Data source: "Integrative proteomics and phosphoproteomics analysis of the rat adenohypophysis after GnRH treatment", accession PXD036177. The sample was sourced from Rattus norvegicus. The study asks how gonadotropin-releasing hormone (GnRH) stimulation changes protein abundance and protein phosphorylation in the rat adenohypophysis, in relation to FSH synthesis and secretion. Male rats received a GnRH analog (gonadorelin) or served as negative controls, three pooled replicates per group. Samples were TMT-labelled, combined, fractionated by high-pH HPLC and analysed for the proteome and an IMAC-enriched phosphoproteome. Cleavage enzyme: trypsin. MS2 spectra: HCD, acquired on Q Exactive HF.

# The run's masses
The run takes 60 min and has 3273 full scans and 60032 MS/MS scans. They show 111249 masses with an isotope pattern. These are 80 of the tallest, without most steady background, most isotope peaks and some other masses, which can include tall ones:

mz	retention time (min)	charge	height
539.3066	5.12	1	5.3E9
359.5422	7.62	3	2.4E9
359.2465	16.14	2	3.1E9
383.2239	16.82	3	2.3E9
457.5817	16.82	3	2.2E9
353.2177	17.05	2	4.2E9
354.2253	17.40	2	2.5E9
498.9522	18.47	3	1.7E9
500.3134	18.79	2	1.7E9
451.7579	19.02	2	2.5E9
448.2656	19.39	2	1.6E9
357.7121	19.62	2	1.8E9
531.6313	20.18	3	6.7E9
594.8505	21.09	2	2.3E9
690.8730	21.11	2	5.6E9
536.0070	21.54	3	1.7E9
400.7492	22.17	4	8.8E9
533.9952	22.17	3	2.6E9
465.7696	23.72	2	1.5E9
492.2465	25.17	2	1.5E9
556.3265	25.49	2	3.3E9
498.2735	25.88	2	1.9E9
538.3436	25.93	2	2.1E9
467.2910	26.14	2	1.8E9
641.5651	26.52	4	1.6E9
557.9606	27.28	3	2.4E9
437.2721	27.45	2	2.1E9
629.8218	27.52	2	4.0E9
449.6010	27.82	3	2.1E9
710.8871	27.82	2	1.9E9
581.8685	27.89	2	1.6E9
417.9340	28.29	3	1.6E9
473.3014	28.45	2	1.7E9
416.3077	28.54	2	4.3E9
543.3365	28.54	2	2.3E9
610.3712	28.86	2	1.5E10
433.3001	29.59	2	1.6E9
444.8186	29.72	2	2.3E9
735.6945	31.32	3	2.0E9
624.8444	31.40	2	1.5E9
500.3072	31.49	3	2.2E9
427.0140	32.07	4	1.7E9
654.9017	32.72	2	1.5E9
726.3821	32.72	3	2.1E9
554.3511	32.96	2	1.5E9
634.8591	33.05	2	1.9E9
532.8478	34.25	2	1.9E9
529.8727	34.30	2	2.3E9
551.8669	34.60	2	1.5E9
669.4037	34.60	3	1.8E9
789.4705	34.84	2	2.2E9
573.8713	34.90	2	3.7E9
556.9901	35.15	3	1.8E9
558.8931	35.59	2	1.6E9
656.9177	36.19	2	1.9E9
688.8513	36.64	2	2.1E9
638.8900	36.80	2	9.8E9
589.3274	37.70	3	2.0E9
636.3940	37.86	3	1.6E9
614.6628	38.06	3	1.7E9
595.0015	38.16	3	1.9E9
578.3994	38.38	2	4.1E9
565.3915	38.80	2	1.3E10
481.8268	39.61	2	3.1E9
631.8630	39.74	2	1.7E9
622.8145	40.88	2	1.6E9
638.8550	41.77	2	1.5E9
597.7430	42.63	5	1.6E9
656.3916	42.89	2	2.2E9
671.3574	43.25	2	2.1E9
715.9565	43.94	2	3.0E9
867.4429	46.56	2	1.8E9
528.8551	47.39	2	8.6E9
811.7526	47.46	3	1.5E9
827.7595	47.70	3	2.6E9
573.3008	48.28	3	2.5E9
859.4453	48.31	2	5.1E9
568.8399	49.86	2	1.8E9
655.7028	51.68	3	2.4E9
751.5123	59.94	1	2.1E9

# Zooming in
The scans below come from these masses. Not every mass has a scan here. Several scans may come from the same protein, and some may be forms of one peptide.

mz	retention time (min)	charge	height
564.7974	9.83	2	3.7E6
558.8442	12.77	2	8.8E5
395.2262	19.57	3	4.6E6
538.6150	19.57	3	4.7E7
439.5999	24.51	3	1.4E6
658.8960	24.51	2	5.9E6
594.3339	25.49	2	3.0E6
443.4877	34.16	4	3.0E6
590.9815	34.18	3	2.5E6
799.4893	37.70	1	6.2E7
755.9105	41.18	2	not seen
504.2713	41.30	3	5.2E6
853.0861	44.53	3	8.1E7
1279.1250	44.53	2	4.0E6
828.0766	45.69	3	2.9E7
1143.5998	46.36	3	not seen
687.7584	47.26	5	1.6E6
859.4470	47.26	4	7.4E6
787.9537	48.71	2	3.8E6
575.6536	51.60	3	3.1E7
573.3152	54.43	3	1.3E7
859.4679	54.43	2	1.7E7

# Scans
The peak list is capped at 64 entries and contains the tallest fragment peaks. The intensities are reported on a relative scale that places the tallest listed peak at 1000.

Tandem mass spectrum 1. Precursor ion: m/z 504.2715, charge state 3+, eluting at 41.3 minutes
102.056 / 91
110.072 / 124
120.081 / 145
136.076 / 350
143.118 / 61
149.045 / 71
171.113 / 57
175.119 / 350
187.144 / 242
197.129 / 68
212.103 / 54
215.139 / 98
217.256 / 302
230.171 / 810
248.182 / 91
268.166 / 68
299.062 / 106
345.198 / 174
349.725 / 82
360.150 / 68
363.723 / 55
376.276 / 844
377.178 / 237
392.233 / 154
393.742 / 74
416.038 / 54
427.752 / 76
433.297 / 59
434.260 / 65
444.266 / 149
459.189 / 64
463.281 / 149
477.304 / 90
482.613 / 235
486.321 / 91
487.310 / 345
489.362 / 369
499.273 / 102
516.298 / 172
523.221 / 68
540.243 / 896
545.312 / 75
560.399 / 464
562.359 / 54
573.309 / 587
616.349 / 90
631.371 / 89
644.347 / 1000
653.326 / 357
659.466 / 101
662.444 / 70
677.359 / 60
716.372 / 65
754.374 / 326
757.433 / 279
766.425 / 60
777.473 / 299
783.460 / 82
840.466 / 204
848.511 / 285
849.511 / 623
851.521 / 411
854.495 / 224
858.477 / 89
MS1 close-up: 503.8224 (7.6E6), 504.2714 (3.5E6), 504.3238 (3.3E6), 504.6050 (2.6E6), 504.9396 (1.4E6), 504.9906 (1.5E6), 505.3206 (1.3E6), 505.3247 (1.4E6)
Fragment assignments: 175.119 y1 +R | 377.178 y3 +SD | 540.243 y4 +Y | 653.326 y5 +L | 754.374 y6 +T | 345.198 b1 +[TMT6plex]-D | 444.266 b2 +V | 573.309 b3 +E | 644.347 b4 +A | 757.433 b5 +L | 858.477 b6 +T | 360.150 y3-NH3 | 523.221 y4-NH3 | 840.466 b6-H2O | 545.312 a3 | 616.349 a4 | 102.056 imm E | 136.076 imm Y | 230.171 cleaved tag
Proposed sequence: [TMT6plex]-DVEALTLYSDR
Match probability: 0.99

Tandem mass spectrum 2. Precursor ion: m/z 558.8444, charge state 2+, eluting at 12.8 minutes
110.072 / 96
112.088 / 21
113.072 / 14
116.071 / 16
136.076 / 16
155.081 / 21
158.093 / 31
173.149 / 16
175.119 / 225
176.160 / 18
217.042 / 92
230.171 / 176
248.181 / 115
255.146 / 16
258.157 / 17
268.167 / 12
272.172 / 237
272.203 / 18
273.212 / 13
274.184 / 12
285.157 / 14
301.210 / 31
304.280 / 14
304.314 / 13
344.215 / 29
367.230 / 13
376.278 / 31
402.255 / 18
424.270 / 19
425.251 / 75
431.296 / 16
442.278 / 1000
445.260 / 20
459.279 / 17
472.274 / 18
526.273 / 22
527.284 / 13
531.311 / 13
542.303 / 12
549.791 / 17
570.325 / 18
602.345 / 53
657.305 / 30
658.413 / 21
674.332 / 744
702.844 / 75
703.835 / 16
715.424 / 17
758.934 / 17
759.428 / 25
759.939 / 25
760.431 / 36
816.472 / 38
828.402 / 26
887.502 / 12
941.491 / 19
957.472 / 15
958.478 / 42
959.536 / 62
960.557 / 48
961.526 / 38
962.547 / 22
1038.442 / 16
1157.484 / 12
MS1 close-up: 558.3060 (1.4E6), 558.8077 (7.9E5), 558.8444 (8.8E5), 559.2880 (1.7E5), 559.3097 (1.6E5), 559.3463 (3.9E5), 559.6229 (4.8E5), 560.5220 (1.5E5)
Fragment assignments: 376.278 y1 +K[TMT6plex] | 658.413 y4 +PGQ | 715.424 y5 +G | 816.472 y6 +T | 301.210 b1 +[TMT6plex]-A | 402.255 b2 +T | 459.279 b3 +G | 273.212 a1 | 230.171 cleaved tag
Proposed sequence: [TMT6plex]-ATGPGQK[TMT6plex]
Match probability: 0.35
Other candidates: something else, 0.65

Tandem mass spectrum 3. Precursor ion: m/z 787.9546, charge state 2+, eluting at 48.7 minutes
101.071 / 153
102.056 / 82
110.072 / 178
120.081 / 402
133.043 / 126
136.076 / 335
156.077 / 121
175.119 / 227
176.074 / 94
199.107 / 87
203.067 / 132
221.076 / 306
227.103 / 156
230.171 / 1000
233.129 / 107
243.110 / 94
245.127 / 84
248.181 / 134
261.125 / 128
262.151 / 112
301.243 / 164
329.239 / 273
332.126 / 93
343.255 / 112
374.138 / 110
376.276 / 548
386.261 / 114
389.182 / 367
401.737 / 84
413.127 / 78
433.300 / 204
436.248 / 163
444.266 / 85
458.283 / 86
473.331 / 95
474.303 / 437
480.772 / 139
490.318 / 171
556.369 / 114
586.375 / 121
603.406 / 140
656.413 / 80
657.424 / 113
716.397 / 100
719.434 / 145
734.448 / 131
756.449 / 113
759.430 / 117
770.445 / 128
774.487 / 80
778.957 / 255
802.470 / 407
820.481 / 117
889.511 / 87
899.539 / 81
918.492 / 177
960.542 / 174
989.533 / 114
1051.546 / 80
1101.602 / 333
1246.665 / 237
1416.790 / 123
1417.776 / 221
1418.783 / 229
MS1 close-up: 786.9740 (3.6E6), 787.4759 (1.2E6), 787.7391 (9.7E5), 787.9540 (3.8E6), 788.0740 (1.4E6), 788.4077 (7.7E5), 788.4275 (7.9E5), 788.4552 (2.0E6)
Fragment assignments: 175.119 y1 +R | 262.151 y2 +S | 474.303 y4 +LV | 918.492 y8 | 989.533 y9 +A | 1246.665 y12 +GSI | 329.239 b1 +[TMT6plex]-V | 386.261 b2 +G | 586.375 b4 +SI | 899.539 b7 +AEL | 1101.602 b9 +SD | 245.127 y2-NH3 | 301.243 a1 | 102.056 imm E | 230.171 cleaved tag
Proposed sequence: [TMT6plex]-VGSIAELSDLVSR
Match probability: 0.99

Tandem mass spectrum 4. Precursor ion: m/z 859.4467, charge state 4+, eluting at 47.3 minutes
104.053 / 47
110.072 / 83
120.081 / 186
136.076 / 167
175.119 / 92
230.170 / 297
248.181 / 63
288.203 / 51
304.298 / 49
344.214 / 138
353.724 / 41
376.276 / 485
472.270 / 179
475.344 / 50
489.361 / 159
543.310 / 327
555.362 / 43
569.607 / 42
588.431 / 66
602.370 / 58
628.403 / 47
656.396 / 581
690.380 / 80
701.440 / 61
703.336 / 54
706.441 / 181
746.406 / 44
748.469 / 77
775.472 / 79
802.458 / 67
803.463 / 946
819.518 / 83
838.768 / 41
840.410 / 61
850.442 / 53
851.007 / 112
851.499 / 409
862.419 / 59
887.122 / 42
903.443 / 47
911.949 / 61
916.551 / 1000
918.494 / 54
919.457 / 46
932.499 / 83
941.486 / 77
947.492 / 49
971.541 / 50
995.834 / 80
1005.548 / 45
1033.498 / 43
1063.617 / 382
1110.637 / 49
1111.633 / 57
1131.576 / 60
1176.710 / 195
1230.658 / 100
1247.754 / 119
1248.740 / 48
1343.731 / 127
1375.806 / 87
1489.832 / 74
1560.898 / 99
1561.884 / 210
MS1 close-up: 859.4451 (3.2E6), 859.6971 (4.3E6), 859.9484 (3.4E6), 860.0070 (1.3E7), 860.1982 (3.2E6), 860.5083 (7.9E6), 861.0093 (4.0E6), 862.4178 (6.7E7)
Fragment assignments: no ion series assigned
Proposed sequence: no confident match

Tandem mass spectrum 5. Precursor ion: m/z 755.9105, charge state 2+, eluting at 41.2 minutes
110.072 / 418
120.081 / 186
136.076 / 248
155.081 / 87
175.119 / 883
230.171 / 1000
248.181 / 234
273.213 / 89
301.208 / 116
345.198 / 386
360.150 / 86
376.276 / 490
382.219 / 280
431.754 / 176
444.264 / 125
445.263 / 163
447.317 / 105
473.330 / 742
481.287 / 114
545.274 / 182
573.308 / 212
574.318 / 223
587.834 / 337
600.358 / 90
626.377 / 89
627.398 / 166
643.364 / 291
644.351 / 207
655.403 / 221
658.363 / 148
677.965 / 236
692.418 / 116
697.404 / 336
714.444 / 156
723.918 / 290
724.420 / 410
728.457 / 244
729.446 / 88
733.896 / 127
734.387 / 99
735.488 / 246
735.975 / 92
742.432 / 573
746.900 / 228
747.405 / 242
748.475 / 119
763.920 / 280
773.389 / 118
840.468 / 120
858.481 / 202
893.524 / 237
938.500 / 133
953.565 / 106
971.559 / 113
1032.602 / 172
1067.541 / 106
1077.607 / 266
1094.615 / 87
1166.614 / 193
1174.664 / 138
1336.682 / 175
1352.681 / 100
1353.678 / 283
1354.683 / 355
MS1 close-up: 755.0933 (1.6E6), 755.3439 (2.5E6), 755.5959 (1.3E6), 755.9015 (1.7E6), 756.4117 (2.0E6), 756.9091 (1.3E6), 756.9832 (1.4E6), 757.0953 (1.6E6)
Same neutral mass as scan 1, at another charge and at about the same time. Recurring here: scan 1's b1, b2, b3, b4, b6 and y1.
Fragment assignments: 175.119 y1 +R | 938.500 y8 | 1067.541 y9 +E | 1166.614 y10 +V | 345.198 b1 +[TMT6plex]-D | 444.264 b2 +V | 573.308 b3 +E | 644.351 b4 +A | 858.481 b6 +LT | 971.559 b7 +L | 1336.682 b10 +YSD | 360.150 y3-NH3 | 840.468 b6-H2O | 953.565 b7-H2O | 746.900 prec-H2O^2+ | 136.076 imm Y | 230.171 cleaved tag | 747.405 prec-H2O^2+ isotope
Proposed sequence: [TMT6plex]-DVEALTLYSDR
Match probability: 0.90

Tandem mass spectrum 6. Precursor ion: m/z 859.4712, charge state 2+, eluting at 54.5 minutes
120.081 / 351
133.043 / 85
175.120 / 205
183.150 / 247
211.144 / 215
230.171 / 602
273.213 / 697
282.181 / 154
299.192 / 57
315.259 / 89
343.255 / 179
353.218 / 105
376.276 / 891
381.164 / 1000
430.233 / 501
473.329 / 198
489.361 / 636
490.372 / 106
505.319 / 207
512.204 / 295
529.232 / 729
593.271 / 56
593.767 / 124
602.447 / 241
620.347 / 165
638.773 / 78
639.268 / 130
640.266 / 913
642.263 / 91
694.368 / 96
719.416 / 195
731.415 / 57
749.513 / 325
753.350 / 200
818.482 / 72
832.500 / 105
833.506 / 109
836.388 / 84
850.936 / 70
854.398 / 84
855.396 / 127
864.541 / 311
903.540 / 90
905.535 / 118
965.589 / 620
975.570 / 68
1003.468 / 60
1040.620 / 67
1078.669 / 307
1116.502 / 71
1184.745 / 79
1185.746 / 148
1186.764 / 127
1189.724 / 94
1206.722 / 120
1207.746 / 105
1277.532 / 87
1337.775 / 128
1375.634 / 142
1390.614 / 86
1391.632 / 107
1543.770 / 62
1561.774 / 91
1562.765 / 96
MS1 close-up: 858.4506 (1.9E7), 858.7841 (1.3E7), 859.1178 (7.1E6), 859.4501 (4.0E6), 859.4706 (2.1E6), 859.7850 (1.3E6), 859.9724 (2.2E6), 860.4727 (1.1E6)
Fragment assignments: 376.276 y1 +K[TMT6plex] | 489.361 y2 +L | 602.447 y3 +I | 749.513 y4 +F | 864.541 y5 +D | 965.589 y6 +T | 1078.669 y7 +L | 1206.722 y8 +Q | 1337.775 y9 +M | 381.164 b1 +[TMT6plex]-C[Trioxidation] | 512.204 b2 +M | 640.266 b3 +Q | 753.350 b4 +L | 854.398 b5 +T | 1116.502 b7 +DF | 836.388 b5-H2O | 120.081 imm F | 230.171 cleaved tag
Proposed sequence: [TMT6plex]-C[Trioxidation]MQLTDFILK[TMT6plex]
Match probability: 0.90

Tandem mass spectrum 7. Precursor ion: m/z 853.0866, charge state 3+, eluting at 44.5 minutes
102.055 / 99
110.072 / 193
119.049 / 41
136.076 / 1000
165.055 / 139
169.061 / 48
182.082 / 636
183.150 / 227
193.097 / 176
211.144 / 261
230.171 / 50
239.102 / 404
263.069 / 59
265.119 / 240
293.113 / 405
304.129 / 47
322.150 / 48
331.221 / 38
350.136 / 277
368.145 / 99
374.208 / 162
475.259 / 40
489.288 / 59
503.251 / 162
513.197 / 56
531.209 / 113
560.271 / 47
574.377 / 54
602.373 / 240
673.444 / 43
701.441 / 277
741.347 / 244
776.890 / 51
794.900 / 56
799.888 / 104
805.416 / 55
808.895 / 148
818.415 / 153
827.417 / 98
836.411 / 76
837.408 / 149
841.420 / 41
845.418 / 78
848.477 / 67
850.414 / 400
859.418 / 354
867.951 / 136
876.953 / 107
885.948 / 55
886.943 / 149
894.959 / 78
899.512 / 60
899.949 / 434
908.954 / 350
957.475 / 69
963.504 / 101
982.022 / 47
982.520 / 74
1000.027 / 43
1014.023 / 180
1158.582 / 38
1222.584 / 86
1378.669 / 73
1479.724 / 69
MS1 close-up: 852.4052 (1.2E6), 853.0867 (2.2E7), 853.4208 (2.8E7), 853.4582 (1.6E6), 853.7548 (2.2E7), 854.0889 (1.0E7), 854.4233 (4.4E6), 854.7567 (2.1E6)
Fragment assignments: 182.082 y1 +Y | 239.102 y2 +G | 368.145 y3 +E | 531.209 y4 +Y | 741.347 y6 +PI | 331.221 b1 +[TMT6plex]-T | 489.288 b3 +TG | 602.373 b4 +I | 701.441 b5 +V | 848.477 b6 +M[Oxidation] | 963.504 b7 +D | 1222.584 b10 +SGD | 1378.669 b12 +GV | 1479.724 b13 +T | 808.895 b14^2+ +H | 859.418 b15^2+ +T | 908.954 b16^2+ +V | 957.475 b17^2+ +P | 1014.023 b18^2+ +I | 350.136 y3-H2O | 513.197 y4-H2O | 899.512 b7-CH4SO | 1158.582 b10-CH4SO | 799.888 b14-H2O^2+ | 850.414 b15-H2O^2+ | 899.949 b16-H2O^2+ | 574.377 a4 | 673.444 a5 | 183.150 internal PI-CO | 211.144 internal PI | 263.069 internal M[Oxidation]D | 265.119 internal YE-CO | 293.113 internal YE | 374.208 internal PIY | 503.251 internal PIYE | 560.271 internal PIYEG | 102.055 imm E | 110.072 imm H | 136.076 imm Y | 230.171 cleaved tag
Proposed sequence: [TMT6plex]-TTGIVM[Oxidation]DSGDGVTHTVPIYEGY
Match probability: 0.99

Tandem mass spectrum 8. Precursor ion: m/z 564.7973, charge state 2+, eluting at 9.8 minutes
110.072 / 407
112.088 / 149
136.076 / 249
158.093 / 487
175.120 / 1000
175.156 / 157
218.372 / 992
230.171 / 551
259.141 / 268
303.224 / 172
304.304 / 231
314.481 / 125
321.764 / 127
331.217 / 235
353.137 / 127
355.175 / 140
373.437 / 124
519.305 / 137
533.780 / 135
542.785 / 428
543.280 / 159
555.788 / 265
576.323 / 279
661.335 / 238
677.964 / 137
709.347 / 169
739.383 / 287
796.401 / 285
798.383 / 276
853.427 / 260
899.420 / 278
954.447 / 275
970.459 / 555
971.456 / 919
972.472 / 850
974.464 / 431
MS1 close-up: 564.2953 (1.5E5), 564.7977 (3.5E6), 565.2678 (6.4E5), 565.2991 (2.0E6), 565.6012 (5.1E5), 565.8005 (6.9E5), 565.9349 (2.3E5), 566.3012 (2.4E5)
Fragment assignments: 175.120 y1 +R | 798.383 y8 | 331.217 b1 +[TMT6plex]-T | 519.305 b3 +TS | 576.323 b4 +G | 739.383 b5 +Y | 796.401 b6 +G | 853.427 b7 +G | 158.093 y1-NH3 | 259.141 y2-NH3 | 303.224 a1 | 555.788 prec-H2O^2+ | 112.088 imm R-NH3 | 136.076 imm Y | 230.171 cleaved tag
Proposed sequence: [TMT6plex]-TTSGYGGTR
Match probability: 0.90

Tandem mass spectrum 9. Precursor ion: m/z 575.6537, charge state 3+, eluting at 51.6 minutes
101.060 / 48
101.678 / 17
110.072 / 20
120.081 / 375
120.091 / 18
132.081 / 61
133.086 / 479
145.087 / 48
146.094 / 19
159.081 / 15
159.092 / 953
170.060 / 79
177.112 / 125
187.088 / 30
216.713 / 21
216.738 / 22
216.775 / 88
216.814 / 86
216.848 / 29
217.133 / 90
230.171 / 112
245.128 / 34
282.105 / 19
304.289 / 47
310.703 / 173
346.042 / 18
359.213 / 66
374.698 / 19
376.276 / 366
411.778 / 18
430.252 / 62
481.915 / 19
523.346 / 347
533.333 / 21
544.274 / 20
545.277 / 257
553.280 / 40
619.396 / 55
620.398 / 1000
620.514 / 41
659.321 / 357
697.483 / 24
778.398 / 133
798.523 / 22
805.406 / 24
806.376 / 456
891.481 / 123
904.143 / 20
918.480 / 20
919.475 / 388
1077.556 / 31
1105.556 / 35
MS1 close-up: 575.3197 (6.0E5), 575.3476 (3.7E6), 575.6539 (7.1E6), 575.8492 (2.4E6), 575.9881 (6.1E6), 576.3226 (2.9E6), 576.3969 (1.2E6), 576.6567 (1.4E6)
Fragment assignments: no ion series assigned
Proposed sequence: unassigned

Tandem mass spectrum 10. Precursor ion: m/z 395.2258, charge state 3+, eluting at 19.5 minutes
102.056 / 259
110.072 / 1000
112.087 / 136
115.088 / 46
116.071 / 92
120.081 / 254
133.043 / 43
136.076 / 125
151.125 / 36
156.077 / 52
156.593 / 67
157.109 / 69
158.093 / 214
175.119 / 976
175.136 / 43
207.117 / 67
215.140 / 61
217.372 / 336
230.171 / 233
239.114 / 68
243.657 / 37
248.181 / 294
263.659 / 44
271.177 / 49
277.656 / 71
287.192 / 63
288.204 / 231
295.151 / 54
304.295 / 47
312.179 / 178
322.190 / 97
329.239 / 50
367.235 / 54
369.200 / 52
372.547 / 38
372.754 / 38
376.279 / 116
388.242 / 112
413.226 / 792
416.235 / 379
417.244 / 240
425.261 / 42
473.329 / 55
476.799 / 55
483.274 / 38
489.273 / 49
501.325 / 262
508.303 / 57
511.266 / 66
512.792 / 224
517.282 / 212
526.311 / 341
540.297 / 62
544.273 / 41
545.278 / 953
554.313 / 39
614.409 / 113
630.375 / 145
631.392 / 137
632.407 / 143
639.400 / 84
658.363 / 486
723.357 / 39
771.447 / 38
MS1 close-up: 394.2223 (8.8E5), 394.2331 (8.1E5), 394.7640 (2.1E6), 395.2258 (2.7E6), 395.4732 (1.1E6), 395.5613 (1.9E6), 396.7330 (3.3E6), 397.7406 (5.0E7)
Fragment assignments: 175.119 y1 +R | 312.179 y2 +H | 156.593 y2^2+ | 413.226 y3 +T | 207.117 y3^2+ | 526.311 y4 +L | 263.659 y4^2+ | 639.400 y5 +L | 287.192 b1 +[TMT6plex]-G | 416.235 b2 +E | 545.278 b3 +E | 658.363 b4 +L | 771.447 b5 +L | 157.109 y1-H2O | 158.093 y1-NH3 | 295.151 y2-NH3 | 508.303 y4-H2O | 388.242 a2 | 517.282 a3 | 215.140 internal LT | 239.114 internal TH | 102.056 imm E | 110.072 imm H | 112.087 imm R-NH3 | 230.171 cleaved tag
Proposed sequence: [TMT6plex]-GEELLTHR
Match probability: 0.99

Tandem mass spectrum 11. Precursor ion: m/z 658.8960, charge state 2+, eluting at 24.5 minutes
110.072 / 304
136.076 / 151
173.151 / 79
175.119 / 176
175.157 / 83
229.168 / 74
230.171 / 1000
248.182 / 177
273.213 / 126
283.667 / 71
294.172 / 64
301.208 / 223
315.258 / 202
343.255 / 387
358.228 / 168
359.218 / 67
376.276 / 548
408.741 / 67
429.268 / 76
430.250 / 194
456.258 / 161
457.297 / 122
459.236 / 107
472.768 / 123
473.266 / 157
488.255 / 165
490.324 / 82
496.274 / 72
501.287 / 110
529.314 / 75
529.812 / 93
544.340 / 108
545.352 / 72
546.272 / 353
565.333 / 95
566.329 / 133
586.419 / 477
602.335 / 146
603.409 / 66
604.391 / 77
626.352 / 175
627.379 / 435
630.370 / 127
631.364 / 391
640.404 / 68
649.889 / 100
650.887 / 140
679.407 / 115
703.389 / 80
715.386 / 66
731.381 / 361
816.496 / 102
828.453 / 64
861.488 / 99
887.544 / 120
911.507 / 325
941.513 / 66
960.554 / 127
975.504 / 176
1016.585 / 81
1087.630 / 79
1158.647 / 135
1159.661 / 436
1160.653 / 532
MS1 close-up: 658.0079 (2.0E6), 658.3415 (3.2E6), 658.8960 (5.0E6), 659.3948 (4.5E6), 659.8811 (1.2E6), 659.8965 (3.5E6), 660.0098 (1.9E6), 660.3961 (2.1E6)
Fragment assignments: 376.276 y1 +K[TMT6plex] | 586.419 y3 +PL | 358.228 y4^2+ +E | 816.496 y5 +T | 887.544 y6 +A | 1016.585 y7 +E | 301.208 b1 +[TMT6plex]-A | 430.250 b2 +E | 501.287 b3 +A | 602.335 b4 +T | 731.381 b5 +E | 941.513 b7 +PL | 273.213 a1 | 649.889 prec-H2O^2+ | 230.171 cleaved tag
Proposed sequence: [TMT6plex]-AEATEPLK[TMT6plex]
Match probability: 0.99

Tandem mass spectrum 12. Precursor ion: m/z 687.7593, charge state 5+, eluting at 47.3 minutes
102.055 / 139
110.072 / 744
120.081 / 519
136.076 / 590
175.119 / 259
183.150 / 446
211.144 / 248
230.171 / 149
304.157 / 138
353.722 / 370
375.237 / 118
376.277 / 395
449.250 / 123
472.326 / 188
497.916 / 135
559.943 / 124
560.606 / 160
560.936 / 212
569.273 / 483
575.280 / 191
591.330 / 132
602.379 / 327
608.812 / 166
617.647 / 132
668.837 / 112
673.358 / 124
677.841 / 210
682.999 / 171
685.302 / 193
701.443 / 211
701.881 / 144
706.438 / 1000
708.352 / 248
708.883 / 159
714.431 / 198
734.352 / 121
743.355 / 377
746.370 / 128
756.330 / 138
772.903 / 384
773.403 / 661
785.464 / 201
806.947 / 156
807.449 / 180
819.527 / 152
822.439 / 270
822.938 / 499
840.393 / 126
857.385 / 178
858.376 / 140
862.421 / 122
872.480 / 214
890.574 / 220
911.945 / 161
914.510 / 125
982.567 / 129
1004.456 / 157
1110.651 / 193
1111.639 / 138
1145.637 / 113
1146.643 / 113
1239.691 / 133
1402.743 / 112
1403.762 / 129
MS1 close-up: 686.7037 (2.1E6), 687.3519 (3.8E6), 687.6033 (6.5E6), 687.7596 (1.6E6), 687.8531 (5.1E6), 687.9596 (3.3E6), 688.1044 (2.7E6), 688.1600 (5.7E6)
Fragment assignments: 175.119 y1 +R | 472.326 y4 +AIL | 706.438 y6 +PH | 353.722 y6^2+ | 819.527 y7 +L | 890.574 y8 +A | 1110.651 y10 +GY | 1239.691 y11 +E | 1402.743 y12 +Y | 701.881 y12^2+ | 806.947 y14^2+ +PI | 602.379 b4 | 701.443 b5 +V | 862.421 b15^2+ | 911.945 b16^2+ +V | 102.055 imm E | 110.072 imm H | 136.076 imm Y | 230.171 cleaved tag | 807.449 y14^2+ isotope
Proposed sequence: [TMT6plex]-TTGIVMDSGDGVTHTVPIYEGYALPHAILR plus a sodium ion in place of a proton (+21.982 Da), site not determined
Match probability: 0.40
Other candidates: something else, 0.60

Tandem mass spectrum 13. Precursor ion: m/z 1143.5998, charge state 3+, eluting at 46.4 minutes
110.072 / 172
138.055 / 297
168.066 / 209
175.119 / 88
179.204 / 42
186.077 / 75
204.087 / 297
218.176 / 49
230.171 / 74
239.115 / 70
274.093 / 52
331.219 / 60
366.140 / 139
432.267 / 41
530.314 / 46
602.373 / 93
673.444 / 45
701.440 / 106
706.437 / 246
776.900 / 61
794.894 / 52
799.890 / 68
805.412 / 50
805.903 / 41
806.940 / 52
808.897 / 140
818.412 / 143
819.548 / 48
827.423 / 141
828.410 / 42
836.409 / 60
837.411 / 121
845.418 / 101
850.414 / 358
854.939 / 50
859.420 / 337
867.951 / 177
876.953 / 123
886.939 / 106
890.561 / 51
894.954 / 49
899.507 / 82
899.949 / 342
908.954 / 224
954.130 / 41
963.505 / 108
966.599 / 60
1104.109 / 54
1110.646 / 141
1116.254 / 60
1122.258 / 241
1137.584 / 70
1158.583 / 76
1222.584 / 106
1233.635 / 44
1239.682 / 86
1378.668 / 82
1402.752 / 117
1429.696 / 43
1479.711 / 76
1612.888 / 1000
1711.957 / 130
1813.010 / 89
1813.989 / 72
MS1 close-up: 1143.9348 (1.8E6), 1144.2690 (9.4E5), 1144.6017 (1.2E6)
Relative to scan 7, this peptide measures about 871.54 Da heavier. Recurring here: scan 7's b5, b7, b10, b12, b13, b14^2+, b15^2+ and b16^2+. Moved by the same mass: scan 7's y2 to 1110.646 (y10 here), y3 to 1239.682 (y11 here), y4 to 1402.752 (y12 here), y6 to 1612.888 (y14 here).
Fragment assignments: 175.119 y1 +R | 706.437 y6 | 890.561 y8 +AL | 1110.646 y10 +GY | 1239.682 y11 +E | 1402.752 y12 +Y | 1612.888 y14 +PI | 1711.957 y15 +V | 1813.010 y16 +T | 1104.109 y20^2+ | 1233.635 y23^2+ +SGD | 331.219 b1 +[TMT6plex]-T | 432.267 b2 +T | 602.373 b4 +GI | 701.440 b5 +V | 963.505 b7 +M[Oxidation]D | 1222.584 b10 +SGD | 1378.668 b12 +GV | 1479.711 b13 +T | 808.897 b14^2+ +H | 859.420 b15^2+ +T | 908.954 b16^2+ +V | 899.507 b7-CH4SO | 1158.583 b10-CH4SO | 799.890 b14-H2O^2+ | 850.414 b15-H2O^2+ | 899.949 b16-H2O^2+ | 673.444 a5 | 239.115 internal TH | 110.072 imm H | 230.171 cleaved tag
Proposed sequence: [TMT6plex]-TTGIVM[Oxidation]DSGDGVTHTVPIYEGYALPHAILR
Match probability: 0.99

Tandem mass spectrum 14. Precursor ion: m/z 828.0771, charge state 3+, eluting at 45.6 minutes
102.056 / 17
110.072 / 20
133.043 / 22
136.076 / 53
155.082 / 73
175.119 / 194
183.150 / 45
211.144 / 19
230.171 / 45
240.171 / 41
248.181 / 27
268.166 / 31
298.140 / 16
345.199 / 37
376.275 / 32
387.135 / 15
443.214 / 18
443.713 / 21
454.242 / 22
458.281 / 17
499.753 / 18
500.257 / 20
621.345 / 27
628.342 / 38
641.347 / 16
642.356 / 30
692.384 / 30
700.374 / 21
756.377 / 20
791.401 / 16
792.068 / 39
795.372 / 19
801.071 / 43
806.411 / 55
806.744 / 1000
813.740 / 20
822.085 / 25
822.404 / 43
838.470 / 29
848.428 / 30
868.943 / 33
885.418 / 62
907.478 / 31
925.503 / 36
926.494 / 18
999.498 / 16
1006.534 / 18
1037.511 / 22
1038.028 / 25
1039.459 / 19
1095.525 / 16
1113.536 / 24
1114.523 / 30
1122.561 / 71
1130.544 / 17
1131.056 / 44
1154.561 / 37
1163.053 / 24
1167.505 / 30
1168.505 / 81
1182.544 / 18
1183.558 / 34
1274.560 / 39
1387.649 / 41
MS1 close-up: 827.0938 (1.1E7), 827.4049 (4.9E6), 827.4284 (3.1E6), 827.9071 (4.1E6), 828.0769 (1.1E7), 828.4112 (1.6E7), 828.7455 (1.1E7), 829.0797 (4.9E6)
Fragment assignments: no ion series assigned
Proposed sequence: no reliable match

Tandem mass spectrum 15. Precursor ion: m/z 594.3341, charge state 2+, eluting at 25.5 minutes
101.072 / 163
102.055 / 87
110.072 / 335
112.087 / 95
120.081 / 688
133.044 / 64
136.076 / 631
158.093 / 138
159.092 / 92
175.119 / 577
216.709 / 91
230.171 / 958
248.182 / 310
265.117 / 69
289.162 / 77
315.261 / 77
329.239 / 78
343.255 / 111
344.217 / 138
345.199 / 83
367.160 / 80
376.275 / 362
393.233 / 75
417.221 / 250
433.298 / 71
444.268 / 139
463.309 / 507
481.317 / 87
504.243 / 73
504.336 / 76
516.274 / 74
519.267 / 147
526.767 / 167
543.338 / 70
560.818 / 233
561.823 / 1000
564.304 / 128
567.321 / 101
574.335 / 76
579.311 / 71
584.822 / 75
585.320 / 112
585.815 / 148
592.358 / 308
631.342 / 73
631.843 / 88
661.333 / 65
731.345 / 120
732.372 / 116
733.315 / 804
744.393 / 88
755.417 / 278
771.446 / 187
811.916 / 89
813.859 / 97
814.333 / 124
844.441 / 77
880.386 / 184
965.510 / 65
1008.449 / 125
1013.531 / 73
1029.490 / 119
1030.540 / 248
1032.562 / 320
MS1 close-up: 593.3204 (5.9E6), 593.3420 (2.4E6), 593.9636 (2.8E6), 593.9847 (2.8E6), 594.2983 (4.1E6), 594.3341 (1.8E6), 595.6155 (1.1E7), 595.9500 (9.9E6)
Fragment assignments: 175.119 y1 +R | 289.162 y2 +N | 417.221 y3 +Q | 744.393 y6 +VID | 329.239 b1 +[TMT6plex]-V | 444.268 b2 +D | 543.338 b3 +V | 771.446 b5 +ID | 158.093 y1-NH3 | 585.815 prec-NH3^2+ | 101.072 imm Q | 112.087 imm R-NH3 | 230.171 cleaved tag
Proposed sequence: [TMT6plex]-VDVIDQNR
Match probability: 0.98

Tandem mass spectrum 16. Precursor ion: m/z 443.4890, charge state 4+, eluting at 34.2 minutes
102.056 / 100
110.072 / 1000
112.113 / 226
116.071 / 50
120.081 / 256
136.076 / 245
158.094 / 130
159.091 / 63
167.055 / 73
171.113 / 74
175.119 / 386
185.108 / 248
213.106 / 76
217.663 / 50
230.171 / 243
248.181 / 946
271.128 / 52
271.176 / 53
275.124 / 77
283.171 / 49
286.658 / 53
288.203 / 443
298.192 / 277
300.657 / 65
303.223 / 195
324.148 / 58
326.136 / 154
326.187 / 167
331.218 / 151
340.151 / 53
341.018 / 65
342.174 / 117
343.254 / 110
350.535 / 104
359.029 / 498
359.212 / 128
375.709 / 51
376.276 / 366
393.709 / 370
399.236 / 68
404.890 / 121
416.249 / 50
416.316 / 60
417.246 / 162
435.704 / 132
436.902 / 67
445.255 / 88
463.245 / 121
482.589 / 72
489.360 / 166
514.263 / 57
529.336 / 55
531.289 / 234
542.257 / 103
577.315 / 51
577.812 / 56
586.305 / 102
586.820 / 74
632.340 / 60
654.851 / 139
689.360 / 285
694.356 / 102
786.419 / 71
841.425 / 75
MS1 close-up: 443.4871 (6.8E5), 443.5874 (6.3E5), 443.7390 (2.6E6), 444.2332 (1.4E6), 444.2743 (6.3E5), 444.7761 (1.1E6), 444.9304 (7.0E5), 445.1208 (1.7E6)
Fragment assignments: 175.119 y1 +R | 288.203 y2 +L | 417.246 y3 +E | 531.289 y4 +N | 694.356 y5 +Y | 841.425 y6 +F | 343.254 b1 +[TMT6plex]-I | 529.336 b2 +W | 158.094 y1-NH3 | 271.176 y2-NH3 | 399.236 y3-H2O | 514.263 y4-NH3 | 102.056 imm E | 110.072 imm H | 120.081 imm F | 136.076 imm Y | 159.091 imm W | 230.171 cleaved tag
Proposed sequence: [TMT6plex]-IWYHTFYNELR
Match probability: 0.90

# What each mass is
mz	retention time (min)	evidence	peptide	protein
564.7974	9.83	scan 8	[TMT6plex]-TTSGYGGTR	Saraf
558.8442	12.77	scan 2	[TMT6plex]-ATGPGQK[TMT6plex] (only a guess)	Rpl14, if the peptide is right
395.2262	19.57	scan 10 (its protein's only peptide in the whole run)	[TMT6plex]-GEELLTHR	Abhd1 (rests on one peptide)
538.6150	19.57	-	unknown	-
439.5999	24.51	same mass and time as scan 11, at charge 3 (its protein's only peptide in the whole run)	[TMT6plex]-AEATEPLK[TMT6plex]	Taf6 (rests on one peptide)
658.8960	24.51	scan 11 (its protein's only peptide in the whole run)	[TMT6plex]-AEATEPLK[TMT6plex]	Taf6 (rests on one peptide)
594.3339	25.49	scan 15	[TMT6plex]-VDVIDQNR	Rpl14
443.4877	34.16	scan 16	[TMT6plex]-IWYHTFYNELR	a variant or close relative of Actg1
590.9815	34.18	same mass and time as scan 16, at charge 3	[TMT6plex]-IWYHTFYNELR	a variant or close relative of Actg1
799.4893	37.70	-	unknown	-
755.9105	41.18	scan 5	[TMT6plex]-DVEALTLYSDR	Saraf
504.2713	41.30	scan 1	[TMT6plex]-DVEALTLYSDR	Saraf
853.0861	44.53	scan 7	[TMT6plex]-TTGIVM[Oxidation]DSGDGVTHTVPIYEGY	Actg1 (or a close relative)
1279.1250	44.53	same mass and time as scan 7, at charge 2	[TMT6plex]-TTGIVM[Oxidation]DSGDGVTHTVPIYEGY	Actg1 (or a close relative)
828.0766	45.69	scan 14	unknown	-
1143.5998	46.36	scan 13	[TMT6plex]-TTGIVM[Oxidation]DSGDGVTHTVPIYEGYALPHAILR	Actg1 (or a close relative)
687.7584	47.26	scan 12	[TMT6plex]-TTGIVMDSGDGVTHTVPIYEGYALPHAILR with a sodium ion in place of a proton (+21.982 Da) (unlocalised) (only a guess)	Actg1 (or a close relative), if the peptide is right
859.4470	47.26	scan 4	unknown	-
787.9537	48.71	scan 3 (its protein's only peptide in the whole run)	[TMT6plex]-VGSIAELSDLVSR	Abtb3 (rests on one peptide)
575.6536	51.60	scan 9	unknown	-
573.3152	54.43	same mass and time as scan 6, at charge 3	[TMT6plex]-C[Trioxidation]MQLTDFILK[TMT6plex]	Rpl14
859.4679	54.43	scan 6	[TMT6plex]-C[Trioxidation]MQLTDFILK[TMT6plex]	Rpl14

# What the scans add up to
- Scans 1, 5 and 8: 2 peptides of Store-operated calcium entry-associated regulatory factor (Saraf, Q6AYN2). These scans cover residues 42-52 and 324-332 of its 334 residues.
- Scans 6 and 15: 2 peptides of Large ribosomal subunit protein eL14 (Rpl14, Q63507). These scans cover residues 28-35 and 54-63 of its 214 residues. Scan 2 may belong here too.
- Scans 7, 13 and 16: 3 peptides of Actin, cytoplasmic 2 (Actg1, P63259) or of its close relatives. Scan 12 may belong here too.